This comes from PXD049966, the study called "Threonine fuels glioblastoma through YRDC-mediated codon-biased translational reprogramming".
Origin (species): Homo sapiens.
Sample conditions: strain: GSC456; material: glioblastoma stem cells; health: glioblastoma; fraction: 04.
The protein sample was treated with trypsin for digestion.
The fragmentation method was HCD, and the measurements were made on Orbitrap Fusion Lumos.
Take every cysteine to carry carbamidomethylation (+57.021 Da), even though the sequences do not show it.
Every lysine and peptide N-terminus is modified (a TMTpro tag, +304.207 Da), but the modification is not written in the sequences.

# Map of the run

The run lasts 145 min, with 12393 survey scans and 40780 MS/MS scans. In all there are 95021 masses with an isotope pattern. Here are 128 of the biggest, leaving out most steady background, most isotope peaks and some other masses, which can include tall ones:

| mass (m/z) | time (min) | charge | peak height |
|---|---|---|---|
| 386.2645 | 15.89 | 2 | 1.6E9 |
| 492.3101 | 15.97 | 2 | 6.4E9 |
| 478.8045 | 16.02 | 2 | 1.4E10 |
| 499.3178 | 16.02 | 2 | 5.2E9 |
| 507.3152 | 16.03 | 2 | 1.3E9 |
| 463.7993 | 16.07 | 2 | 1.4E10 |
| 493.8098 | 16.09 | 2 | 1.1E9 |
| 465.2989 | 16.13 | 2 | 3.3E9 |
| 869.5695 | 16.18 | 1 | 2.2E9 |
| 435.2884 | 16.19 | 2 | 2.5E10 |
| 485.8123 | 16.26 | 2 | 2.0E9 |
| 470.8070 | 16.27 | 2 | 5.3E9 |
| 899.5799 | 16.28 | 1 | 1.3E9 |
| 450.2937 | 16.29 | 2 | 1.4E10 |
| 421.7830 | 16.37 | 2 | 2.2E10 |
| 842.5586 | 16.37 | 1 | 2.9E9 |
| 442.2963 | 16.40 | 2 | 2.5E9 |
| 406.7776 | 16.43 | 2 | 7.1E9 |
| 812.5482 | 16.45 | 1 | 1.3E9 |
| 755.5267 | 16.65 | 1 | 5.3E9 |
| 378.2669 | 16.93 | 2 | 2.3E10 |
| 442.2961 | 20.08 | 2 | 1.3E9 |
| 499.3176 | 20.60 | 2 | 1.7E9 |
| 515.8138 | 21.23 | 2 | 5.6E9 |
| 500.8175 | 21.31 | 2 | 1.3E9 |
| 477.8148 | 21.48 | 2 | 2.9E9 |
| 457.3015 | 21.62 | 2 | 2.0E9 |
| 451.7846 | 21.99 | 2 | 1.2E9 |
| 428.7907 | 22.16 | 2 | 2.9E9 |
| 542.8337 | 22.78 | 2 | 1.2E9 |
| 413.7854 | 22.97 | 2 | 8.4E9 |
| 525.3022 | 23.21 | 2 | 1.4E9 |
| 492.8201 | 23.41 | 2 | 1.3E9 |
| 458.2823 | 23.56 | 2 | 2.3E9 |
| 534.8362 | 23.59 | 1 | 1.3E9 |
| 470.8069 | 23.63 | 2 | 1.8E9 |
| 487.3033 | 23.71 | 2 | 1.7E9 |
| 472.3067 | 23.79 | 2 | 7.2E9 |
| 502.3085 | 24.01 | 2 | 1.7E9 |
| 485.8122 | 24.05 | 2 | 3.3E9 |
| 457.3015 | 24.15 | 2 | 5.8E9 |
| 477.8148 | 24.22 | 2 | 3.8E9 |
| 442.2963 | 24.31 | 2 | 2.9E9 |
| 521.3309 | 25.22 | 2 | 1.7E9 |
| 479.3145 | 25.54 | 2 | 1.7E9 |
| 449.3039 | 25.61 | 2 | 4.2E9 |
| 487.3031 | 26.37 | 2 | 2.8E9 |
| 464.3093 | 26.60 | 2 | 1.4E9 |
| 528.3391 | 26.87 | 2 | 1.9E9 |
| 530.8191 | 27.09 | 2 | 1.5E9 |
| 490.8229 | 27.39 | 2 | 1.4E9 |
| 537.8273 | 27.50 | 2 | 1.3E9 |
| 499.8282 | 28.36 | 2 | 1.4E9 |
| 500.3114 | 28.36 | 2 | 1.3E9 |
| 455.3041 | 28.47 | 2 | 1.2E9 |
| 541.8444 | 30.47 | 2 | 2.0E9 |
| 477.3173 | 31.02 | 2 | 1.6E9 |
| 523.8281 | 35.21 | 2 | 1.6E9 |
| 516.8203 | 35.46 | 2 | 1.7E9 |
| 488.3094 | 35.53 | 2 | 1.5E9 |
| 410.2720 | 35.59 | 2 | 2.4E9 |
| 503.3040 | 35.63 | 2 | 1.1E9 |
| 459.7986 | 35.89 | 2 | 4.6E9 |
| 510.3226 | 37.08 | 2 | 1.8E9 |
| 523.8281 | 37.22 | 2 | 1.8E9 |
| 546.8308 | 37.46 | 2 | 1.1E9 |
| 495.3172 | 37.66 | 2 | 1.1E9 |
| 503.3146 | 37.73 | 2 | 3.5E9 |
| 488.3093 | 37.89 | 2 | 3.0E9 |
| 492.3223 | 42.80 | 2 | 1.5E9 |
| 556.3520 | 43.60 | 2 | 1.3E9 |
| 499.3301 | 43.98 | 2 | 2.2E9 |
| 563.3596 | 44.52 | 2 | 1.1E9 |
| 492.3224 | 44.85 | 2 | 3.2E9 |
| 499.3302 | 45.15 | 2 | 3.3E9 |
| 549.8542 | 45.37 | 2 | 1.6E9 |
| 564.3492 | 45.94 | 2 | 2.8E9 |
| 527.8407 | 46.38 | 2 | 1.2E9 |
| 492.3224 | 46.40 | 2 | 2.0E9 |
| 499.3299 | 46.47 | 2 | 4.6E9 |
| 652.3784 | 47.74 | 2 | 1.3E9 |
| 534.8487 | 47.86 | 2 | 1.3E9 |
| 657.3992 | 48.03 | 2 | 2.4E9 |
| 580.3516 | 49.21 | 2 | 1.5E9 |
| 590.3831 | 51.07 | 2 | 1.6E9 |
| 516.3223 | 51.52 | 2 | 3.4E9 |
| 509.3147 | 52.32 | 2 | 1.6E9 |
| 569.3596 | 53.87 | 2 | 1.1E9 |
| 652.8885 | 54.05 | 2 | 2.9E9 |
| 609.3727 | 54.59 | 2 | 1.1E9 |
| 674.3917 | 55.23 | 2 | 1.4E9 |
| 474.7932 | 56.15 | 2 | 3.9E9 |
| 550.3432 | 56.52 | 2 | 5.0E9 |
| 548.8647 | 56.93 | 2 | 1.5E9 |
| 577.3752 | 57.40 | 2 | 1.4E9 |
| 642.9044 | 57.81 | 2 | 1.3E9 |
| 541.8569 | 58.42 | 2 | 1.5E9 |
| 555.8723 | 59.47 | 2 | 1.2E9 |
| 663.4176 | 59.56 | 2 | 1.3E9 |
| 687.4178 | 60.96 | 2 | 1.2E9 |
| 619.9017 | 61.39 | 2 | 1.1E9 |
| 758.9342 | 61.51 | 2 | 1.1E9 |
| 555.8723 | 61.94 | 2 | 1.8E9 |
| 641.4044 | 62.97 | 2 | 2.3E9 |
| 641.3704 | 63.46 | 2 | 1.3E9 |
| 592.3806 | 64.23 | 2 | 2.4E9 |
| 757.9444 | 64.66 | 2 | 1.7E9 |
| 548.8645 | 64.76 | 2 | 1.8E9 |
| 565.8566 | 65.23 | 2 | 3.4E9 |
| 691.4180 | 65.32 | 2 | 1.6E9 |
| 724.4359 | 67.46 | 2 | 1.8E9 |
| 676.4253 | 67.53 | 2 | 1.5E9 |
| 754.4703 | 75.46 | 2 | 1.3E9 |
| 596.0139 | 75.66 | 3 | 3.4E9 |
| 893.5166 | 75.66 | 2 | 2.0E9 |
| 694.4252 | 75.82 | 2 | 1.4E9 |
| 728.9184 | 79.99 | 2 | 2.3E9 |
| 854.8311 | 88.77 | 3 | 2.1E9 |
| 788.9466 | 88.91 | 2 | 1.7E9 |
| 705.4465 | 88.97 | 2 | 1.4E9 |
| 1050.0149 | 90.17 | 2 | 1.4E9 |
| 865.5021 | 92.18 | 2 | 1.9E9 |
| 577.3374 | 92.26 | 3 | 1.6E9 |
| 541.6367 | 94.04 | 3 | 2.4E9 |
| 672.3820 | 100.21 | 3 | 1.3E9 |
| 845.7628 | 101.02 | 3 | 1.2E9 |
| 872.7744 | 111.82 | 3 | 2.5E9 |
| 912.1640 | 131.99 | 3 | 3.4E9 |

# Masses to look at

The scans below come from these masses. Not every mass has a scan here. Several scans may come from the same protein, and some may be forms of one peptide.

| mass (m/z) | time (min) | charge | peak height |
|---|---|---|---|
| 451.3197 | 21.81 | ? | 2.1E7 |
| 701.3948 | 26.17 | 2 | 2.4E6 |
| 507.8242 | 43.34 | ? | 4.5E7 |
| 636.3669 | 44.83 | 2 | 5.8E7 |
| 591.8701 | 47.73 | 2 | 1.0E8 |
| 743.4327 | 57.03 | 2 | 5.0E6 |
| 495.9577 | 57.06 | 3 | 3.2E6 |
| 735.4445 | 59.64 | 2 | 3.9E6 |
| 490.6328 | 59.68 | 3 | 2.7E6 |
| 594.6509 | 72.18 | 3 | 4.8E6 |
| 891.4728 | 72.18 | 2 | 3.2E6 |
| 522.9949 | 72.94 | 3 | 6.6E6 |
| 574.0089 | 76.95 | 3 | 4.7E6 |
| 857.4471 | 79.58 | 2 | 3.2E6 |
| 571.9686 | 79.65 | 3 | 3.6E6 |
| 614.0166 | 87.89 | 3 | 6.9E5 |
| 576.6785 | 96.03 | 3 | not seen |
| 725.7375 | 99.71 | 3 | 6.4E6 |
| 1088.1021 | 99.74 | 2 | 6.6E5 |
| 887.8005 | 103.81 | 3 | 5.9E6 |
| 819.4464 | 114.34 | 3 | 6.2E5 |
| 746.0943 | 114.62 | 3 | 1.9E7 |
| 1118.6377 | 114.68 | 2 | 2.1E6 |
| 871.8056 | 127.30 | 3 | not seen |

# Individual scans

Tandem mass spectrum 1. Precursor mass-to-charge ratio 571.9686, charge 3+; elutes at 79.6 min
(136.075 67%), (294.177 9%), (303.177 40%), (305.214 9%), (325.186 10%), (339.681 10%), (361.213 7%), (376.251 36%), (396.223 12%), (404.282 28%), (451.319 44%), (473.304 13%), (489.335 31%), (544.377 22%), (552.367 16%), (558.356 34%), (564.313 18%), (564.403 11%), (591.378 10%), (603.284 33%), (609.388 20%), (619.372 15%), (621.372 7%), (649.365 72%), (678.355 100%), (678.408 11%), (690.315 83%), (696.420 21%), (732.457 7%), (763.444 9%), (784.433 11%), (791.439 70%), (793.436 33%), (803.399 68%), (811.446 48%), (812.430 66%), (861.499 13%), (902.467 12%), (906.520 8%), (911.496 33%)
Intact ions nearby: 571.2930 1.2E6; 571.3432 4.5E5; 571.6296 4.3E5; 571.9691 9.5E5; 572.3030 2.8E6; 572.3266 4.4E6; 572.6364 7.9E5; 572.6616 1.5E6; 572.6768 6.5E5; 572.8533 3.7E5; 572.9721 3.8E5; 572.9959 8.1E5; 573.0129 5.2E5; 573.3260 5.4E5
Peptide: ALCYVISGQDQR
Est. probability: 99%
Protein: Microtubule-associated protein 1S (MAP1S, Q66K74)
Fragment assignments: immonium Y (136.08); y2 (303.18); whole tag (305.21); b1 (376.25); b2 (489.34); y5 (603.28); a3 (621.37); b3 (649.37); y6 (690.32); a4 (784.43); y7 (803.40); b4 (812.43); y8 (902.47); b5 (911.50)

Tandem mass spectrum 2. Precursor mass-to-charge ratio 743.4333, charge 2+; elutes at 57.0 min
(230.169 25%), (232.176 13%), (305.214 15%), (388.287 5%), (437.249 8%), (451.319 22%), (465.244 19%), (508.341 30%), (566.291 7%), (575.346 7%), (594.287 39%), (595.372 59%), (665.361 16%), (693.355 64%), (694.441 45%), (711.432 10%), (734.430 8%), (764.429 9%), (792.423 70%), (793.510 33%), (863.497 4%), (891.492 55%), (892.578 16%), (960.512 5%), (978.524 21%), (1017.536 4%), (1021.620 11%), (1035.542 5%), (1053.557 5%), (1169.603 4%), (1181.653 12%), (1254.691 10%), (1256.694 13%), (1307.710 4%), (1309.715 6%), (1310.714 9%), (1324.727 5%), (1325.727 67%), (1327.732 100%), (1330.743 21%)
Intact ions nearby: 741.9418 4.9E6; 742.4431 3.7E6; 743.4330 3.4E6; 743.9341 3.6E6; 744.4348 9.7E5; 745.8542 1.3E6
Peptide: CEVVVSGK
Est. probability: 99%
Protein: Small ribosomal subunit protein uS3 (RPS3, P23396)
Fragment assignments: whole tag (305.21); a1 (437.25); y1 (451.32); b1 (465.24); y2 (508.34); a2 (566.29); b2 (594.29); y3 (595.37); a3 (665.36); b3 (693.36); y4 (694.44); p-H2O^2+ (734.43); a4 (764.43); b4 (792.42); y5 (793.51); a5 (863.50); b5 (891.49); y6 (892.58); b6-H2O (960.51); b6 (978.52); b7-H2O (1017.54); y7 (1021.62); b7 (1035.54)

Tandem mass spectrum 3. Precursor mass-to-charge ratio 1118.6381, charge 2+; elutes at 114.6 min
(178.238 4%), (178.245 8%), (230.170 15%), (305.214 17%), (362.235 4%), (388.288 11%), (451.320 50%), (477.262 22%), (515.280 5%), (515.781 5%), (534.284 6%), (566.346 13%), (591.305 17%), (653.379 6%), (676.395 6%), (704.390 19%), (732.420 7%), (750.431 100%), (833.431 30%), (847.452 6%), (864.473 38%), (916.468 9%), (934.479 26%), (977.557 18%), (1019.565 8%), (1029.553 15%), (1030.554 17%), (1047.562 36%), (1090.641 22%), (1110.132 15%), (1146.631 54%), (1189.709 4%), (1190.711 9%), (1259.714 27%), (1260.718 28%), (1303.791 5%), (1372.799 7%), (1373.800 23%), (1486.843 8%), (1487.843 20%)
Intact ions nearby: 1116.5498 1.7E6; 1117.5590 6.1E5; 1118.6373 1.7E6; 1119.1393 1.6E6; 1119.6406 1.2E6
Peptide: GDNLETLVLLNPSDK
Est. probability: 99%
Protein: Microtubule-associated protein 1S (MAP1S, Q66K74)
Fragment assignments: whole tag (305.21); b1 (362.24); y1 (451.32); b2 (477.26); y2 (566.35); b3 (591.31); y3 (653.38); a4 (676.40); b4 (704.39); y4-H2O (732.42); y4 (750.43); b5 (833.43); y5-NH3 (847.45); y5 (864.47); b6-H2O (916.47); b6 (934.48); y6 (977.56); a7 (1019.57); b7-H2O (1029.55); b7-H2O 13C (1030.55); b7 (1047.56); y7 (1090.64); p-NH3^2+ (1110.13); b8 (1146.63); y8 (1189.71); b9 (1259.71); b9 13C (1260.72); b10 (1372.80); b11 (1486.84)

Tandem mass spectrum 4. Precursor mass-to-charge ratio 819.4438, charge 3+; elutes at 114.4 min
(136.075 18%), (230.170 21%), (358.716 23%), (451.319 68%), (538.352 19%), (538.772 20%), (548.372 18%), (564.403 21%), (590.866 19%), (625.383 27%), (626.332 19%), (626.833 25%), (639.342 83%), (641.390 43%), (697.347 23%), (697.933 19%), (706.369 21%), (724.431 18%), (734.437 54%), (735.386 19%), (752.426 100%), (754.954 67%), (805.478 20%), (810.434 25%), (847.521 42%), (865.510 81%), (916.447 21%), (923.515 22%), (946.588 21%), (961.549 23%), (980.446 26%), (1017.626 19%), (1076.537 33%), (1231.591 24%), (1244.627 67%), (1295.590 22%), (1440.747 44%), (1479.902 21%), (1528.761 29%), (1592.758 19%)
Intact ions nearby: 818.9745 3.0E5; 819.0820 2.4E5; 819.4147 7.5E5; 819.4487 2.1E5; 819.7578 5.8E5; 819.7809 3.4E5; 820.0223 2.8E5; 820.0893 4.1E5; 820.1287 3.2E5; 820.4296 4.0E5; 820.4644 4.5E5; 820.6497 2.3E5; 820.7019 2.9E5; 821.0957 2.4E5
Peptide: DNYLLTITATDGTFSSK with an M+1 precursor
Est. probability: 85%
Not ruled out: other (15%)
Protein: Protocadherin Fat 1 (FAT1, Q14517)
Fragment assignments: immonium Y (136.08); y1 (451.32); y2 (538.35); y3 (625.38); b3 (697.35); b4 (810.43); b5 (923.52)

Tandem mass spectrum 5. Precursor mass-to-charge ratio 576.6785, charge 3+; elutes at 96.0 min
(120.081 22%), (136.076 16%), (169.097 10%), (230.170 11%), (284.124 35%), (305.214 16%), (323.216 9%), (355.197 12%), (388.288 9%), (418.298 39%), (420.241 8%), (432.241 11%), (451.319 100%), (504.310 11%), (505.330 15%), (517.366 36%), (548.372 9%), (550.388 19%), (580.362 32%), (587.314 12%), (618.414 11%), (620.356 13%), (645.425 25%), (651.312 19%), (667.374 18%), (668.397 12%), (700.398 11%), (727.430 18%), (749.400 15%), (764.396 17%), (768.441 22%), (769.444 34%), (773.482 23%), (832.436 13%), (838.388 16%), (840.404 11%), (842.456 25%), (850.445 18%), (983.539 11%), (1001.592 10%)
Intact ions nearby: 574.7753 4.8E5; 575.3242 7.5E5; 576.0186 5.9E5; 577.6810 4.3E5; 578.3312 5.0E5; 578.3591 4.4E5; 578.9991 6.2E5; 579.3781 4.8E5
Peptide: IVQQLDFEK
Est. probability: 99%
Protein: Protocadherin Fat 1 (FAT1, Q14517)
Fragment assignments: immonium F (120.08); whole tag (305.21); b1 (418.30); y1 (451.32); b2 (517.37); y2 (580.36); b3 (645.43); y3 (727.43); b4 (773.48); y4 (842.46); b6 (1001.59)

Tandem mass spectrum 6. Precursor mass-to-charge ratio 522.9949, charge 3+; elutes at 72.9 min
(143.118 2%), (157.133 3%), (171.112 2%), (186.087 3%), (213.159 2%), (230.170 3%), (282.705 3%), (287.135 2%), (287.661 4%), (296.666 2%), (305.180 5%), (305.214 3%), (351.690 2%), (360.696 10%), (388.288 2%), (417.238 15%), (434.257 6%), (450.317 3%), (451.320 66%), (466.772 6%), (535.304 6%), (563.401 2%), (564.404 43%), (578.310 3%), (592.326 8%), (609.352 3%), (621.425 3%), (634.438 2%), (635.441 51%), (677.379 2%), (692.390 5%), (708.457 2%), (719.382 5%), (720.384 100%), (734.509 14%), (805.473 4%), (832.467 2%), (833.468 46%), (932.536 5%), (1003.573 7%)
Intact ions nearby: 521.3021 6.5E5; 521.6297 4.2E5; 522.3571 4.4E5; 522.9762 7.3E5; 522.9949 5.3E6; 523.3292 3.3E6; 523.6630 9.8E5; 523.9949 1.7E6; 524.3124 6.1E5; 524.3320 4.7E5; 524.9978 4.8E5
Peptide: ETGQIVAIK
Est. probability: 70%
Not ruled out: ETGQLVALK (30%)
These differ only by I and L, which have the same mass.
Protein: Serine/threonine-protein kinase 4 (STK4, Q13043) (or a close relative)
Fragment assignments under the best match: VA-CO internal (143.12); VA internal (171.11); GQ internal (186.09); IV internal (213.16); y2^2+ (282.71); TGQ internal (287.14); whole tag (305.21); b1 (434.26); y1 (451.32); b2 (535.30); y2 (564.40); b3 (592.33); y3 (635.44); a4 (692.39); b4 (720.38); y4 (734.51); a5 (805.47); b5 (833.47); b6 (932.54); b7 (1003.57)

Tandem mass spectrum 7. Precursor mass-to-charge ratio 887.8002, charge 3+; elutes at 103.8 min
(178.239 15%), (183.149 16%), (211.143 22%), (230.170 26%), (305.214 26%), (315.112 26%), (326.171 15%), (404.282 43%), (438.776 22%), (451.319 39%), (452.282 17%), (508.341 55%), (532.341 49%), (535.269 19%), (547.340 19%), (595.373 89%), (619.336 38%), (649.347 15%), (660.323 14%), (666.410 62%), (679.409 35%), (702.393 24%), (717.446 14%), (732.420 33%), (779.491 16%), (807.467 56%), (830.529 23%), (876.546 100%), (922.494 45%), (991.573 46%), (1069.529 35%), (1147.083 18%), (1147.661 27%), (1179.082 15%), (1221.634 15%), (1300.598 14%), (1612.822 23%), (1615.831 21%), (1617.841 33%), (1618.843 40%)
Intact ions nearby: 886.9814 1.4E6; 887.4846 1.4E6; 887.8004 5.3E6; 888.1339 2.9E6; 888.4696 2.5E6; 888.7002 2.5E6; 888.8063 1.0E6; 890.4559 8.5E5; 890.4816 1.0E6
Peptide: VQFQDM[Oxidation]CATIGVDPLASGK
Est. probability: 99%
Protein: Vacuolar-sorting protein SNF8 (SNF8, Q96H20)
Fragment assignments: PL-CO internal (183.15); PL internal (211.14); whole tag (305.21); DPL internal (326.17); b1 (404.28); y6^2+ (438.78); y1 (451.32); y2 (508.34); b2 (532.34); y3 (595.37); y4 (666.41); b3 (679.41); y5 (779.49); b4 (807.47); y6 (876.55); b5 (922.49); y7 (991.57); b6 (1069.53); y9 (1147.66); b8 (1300.60)

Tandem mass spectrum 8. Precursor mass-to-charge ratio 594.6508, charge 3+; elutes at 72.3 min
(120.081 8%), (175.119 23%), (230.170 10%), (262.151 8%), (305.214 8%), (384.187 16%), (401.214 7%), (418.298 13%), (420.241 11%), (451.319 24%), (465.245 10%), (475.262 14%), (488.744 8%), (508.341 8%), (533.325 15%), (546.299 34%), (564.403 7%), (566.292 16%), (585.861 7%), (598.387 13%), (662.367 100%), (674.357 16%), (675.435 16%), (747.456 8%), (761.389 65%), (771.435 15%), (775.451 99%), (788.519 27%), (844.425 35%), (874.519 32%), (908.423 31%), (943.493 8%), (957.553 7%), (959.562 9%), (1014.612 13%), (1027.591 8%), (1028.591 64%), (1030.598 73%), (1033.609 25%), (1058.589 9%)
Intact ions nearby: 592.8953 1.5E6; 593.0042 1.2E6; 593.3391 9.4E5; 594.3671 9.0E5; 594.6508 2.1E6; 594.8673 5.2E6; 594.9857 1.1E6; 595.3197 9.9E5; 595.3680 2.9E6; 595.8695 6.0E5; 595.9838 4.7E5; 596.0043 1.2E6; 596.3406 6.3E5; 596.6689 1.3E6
Peptide: DIELVM[Oxidation]SQANVSR
Est. probability: 99%
Protein: Nascent polypeptide-associated complex subunit alpha (NACA, Q13765)
Fragment assignments: y1 (175.12); y2 (262.15); whole tag (305.21); b1 (420.24); y4 (475.26); b2 (533.33); y5 (546.30); b3 (662.37); y6 (674.36); a4 (747.46); y7 (761.39); b4 (775.45); y8-CH4SO (844.43); b5 (874.52); y8 (908.42); y9-CH4SO (943.49); b6-CH4SO (957.55)

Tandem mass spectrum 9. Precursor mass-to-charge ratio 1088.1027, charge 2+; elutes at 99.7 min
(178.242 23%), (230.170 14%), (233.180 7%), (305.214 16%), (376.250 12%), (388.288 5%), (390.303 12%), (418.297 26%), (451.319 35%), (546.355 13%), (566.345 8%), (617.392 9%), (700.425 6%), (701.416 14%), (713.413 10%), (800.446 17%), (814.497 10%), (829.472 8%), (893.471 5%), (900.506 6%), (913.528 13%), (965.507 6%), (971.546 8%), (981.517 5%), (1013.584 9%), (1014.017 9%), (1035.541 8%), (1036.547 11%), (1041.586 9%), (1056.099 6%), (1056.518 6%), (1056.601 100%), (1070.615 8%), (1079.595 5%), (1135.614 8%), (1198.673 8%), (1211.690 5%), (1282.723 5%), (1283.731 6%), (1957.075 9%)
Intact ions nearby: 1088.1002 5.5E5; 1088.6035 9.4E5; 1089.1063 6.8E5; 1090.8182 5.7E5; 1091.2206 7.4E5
Peptide: IQAM[Oxidation]EAAVQLSFDK
Est. probability: 99%
Protein: Gem-associated protein 8 (GEMIN8, Q9NWZ8)
Fragment assignments: whole tag (305.21); a1 (390.30); b1 (418.30); y1 (451.32); b2 (546.36); y2 (566.35); b3 (617.39); b4-CH4SO (700.43); y3 (713.41); y4 (800.45); b5-CH4SO (829.47); b5 (893.47); b6-CH4SO (900.51); y5 (913.53); b7-CH4SO (971.55); b7 (1035.54); b7 13C (1036.55); y6 (1041.59); p-CH4SO^2+ (1056.10); b8-CH4SO (1070.62); p-NH3^2+ (1079.60); b9-CH4SO (1198.67); y8 (1211.69); y9 (1282.72); y9 13C (1283.73)

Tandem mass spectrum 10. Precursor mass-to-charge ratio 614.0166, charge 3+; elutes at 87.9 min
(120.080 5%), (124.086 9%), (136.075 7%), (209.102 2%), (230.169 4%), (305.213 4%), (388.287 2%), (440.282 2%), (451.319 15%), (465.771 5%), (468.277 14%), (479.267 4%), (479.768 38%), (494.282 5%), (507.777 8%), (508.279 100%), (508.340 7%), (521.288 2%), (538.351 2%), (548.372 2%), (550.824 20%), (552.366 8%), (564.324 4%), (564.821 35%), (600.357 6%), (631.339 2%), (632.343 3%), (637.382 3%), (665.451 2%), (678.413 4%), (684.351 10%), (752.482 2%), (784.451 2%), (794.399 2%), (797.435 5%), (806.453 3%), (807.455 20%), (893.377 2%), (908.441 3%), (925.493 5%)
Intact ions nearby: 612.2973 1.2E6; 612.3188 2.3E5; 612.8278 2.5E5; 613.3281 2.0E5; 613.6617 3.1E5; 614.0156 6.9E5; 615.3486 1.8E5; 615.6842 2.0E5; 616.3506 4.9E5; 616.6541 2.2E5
Peptide: SEYLQYSLTK
Est. probability: 90%
Protein: Transcription termination factor 4, mitochondrial (MTERF4, Q7Z6M4)
Fragment assignments: immonium Y (136.08); whole tag (305.21); y1 (451.32); b2 (521.29); y2 (552.37); y3 (665.45); b3 (684.35); y4 (752.48); b4 (797.44); b5 (925.49)

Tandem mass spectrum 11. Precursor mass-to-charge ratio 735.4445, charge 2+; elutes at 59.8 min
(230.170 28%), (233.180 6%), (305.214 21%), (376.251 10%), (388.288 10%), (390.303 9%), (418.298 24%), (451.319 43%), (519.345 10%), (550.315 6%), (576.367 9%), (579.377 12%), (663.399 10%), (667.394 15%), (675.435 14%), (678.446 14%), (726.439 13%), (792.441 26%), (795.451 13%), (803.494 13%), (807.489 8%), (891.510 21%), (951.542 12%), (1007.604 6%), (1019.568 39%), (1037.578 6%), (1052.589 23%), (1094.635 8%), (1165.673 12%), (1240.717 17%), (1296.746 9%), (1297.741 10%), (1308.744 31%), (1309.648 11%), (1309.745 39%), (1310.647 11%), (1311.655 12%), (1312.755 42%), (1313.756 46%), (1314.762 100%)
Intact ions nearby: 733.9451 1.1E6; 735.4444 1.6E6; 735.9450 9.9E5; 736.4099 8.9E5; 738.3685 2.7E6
Peptide: ASSLEVQK
Est. probability: 99%
Protein: Protein CIP2A (CIP2A, Q8TCG1)
Fragment assignments: whole tag (305.21); b1 (376.25); y1 (451.32); b3 (550.32); y2 (579.38); b4 (663.40); y3 (678.45); p-H2O^2+ (726.44); b5 (792.44); y4 (807.49); b6 (891.51); y6 (1007.60); b7 (1019.57); y7 (1094.64)

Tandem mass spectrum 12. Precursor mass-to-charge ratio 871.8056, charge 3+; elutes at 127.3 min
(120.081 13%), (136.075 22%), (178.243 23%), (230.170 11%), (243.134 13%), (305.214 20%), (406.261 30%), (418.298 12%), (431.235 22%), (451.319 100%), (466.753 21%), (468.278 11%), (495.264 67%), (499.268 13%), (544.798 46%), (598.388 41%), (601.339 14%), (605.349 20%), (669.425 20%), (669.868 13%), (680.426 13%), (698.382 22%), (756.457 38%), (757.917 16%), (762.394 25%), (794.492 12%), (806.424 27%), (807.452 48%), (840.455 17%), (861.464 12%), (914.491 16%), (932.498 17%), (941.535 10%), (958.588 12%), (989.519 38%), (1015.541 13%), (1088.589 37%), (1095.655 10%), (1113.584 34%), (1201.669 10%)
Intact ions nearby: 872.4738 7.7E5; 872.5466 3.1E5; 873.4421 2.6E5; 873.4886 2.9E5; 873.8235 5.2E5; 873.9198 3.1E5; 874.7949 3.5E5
Peptide: TPGSDVAGVIEAVGDNASAFK
Est. probability: 99%
Protein: Quinone oxidoreductase (CRYZ, Q08257)
Fragment assignments: immonium F (120.08); IE internal (243.13); whole tag (305.21); b1 (406.26); y1 (451.32); y2 (598.39); y3 (669.43); y4 (756.46); b5 (762.39); b6 (861.46); b7-H2O (914.49); b7 (932.50); y6 (941.54); b8 (989.52); b9 (1088.59); y8 (1113.58); b10 (1201.67)

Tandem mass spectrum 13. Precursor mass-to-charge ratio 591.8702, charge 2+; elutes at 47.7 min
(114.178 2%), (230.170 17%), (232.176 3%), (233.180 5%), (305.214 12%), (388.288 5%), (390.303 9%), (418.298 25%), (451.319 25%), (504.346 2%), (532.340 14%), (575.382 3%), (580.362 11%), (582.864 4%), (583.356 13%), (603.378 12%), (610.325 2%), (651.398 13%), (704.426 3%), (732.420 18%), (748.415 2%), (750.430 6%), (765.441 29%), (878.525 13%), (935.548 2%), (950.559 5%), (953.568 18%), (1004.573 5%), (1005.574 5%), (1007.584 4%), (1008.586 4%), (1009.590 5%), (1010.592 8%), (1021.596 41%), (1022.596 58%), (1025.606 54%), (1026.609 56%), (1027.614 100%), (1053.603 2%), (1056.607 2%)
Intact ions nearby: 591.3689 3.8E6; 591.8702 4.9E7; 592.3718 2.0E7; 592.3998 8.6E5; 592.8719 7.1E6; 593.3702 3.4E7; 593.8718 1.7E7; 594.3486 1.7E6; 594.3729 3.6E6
Peptide: not identified

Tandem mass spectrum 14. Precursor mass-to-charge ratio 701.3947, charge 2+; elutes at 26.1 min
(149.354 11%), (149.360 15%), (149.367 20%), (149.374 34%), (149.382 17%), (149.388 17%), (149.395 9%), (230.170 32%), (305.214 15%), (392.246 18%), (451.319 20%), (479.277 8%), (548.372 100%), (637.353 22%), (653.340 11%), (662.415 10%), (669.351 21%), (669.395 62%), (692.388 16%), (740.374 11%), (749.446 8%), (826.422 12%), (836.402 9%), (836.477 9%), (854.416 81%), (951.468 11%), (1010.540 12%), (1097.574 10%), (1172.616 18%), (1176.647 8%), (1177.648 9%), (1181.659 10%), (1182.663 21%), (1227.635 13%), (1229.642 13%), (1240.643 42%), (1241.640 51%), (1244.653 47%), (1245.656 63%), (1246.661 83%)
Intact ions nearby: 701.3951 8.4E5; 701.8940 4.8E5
Peptide: SSSSSNPK
Est. probability: 99%
Protein: NEDD4-like E3 ubiquitin-protein ligase WWP1 (WWP1, Q9H0M0)
Fragment assignments: whole tag (305.21); b1 (392.25); y1 (451.32); b2 (479.28); y2 (548.37); b4 (653.34); y3 (662.42); p-H2O^2+ (692.39); b5 (740.37); y4 (749.45); a6 (826.42); b6-H2O (836.40); y5 (836.48); b6 (854.42); b7 (951.47); y7 (1010.54)

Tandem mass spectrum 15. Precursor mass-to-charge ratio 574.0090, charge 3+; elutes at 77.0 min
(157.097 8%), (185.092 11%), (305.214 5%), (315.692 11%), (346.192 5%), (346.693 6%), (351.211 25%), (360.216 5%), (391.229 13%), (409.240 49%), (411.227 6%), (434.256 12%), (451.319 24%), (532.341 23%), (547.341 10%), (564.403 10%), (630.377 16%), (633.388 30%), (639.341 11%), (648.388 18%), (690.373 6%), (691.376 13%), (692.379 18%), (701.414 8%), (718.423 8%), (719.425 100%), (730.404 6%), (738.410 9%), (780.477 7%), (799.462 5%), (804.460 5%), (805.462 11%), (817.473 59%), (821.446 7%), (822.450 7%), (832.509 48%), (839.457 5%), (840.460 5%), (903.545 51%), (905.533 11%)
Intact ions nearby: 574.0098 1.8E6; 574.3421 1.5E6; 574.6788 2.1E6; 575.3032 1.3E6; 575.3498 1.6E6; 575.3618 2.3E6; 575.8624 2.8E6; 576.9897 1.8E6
Peptide: NGYVTVSEIK with an M+2 precursor
Est. probability: 75%
Not ruled out: other (25%)
Protein: Vacuolar-sorting protein SNF8 (SNF8, Q96H20), if the peptide is right
Fragment assignments: whole tag (305.21); y1 (451.32); y2 (564.40); b3 (639.34); b4 (738.41); y4 (780.48); b5-H2O (821.45); b5-H2O 13C (822.45); b5 (839.46); b5 13C (840.46)

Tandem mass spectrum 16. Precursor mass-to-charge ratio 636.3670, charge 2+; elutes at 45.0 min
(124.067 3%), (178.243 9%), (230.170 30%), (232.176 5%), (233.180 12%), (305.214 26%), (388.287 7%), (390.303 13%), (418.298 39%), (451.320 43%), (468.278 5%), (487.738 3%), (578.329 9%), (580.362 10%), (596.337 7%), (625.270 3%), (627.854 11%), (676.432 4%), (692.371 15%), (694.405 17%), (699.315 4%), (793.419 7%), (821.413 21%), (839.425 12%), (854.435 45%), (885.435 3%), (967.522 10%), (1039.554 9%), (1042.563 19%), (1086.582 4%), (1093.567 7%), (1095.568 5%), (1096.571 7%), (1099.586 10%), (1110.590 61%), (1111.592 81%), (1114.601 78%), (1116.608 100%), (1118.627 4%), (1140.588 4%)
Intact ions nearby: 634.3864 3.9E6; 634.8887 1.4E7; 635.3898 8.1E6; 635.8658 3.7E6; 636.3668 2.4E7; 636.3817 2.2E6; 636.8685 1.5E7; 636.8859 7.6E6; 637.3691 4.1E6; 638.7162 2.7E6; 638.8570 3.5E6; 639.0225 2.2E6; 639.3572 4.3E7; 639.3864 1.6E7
Peptide: unassigned

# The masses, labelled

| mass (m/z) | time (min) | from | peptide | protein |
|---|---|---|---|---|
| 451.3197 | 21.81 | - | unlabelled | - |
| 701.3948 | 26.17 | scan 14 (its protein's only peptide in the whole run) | SSSSSNPK | WWP1 (rests on one peptide) |
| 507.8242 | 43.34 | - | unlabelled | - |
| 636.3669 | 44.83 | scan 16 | unlabelled | - |
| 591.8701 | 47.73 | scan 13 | unlabelled | - |
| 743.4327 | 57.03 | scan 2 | CEVVVSGK | RPS3 |
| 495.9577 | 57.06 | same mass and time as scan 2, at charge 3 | CEVVVSGK | RPS3 |
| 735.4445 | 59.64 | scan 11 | ASSLEVQK | CIP2A |
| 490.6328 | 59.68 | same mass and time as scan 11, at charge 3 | ASSLEVQK | CIP2A |
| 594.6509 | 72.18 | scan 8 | DIELVM[Oxidation]SQANVSR | NACA |
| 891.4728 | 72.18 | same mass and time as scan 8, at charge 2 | DIELVM[Oxidation]SQANVSR | NACA |
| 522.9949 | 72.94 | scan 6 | ETGQIVAIK (I or L uncertain) | STK4 (or a close relative) |
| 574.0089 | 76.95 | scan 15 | NGYVTVSEIK with an M+2 precursor (uncertain) | SNF8, if the peptide is right |
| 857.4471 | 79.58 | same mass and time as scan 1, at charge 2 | ALCYVISGQDQR | MAP1S |
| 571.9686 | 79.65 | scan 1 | ALCYVISGQDQR | MAP1S |
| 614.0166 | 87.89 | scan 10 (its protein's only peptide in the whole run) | SEYLQYSLTK | MTERF4 (rests on one peptide) |
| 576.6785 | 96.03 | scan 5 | IVQQLDFEK | FAT1 |
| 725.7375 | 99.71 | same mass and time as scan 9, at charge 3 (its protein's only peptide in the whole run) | IQAM[Oxidation]EAAVQLSFDK | GEMIN8 (rests on one peptide) |
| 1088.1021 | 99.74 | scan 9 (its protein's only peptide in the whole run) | IQAM[Oxidation]EAAVQLSFDK | GEMIN8 (rests on one peptide) |
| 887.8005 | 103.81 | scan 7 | VQFQDM[Oxidation]CATIGVDPLASGK | SNF8 |
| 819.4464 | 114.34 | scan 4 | DNYLLTITATDGTFSSK with an M+1 precursor | FAT1 |
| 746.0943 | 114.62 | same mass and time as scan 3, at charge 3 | GDNLETLVLLNPSDK | MAP1S |
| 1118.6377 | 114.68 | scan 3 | GDNLETLVLLNPSDK | MAP1S |
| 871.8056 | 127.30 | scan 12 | TPGSDVAGVIEAVGDNASAFK | CRYZ |

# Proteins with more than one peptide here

- Scans 1 and 3: 2 peptides of Microtubule-associated protein 1S (MAP1S, Q66K74). These scans cover residues 82-96 and 973-984 of its 1059 residues.
- Scans 4 and 5: 2 peptides of Protocadherin Fat 1 (FAT1, Q14517). These scans cover residues 985-993 and 2990-3006 of its 4588 residues.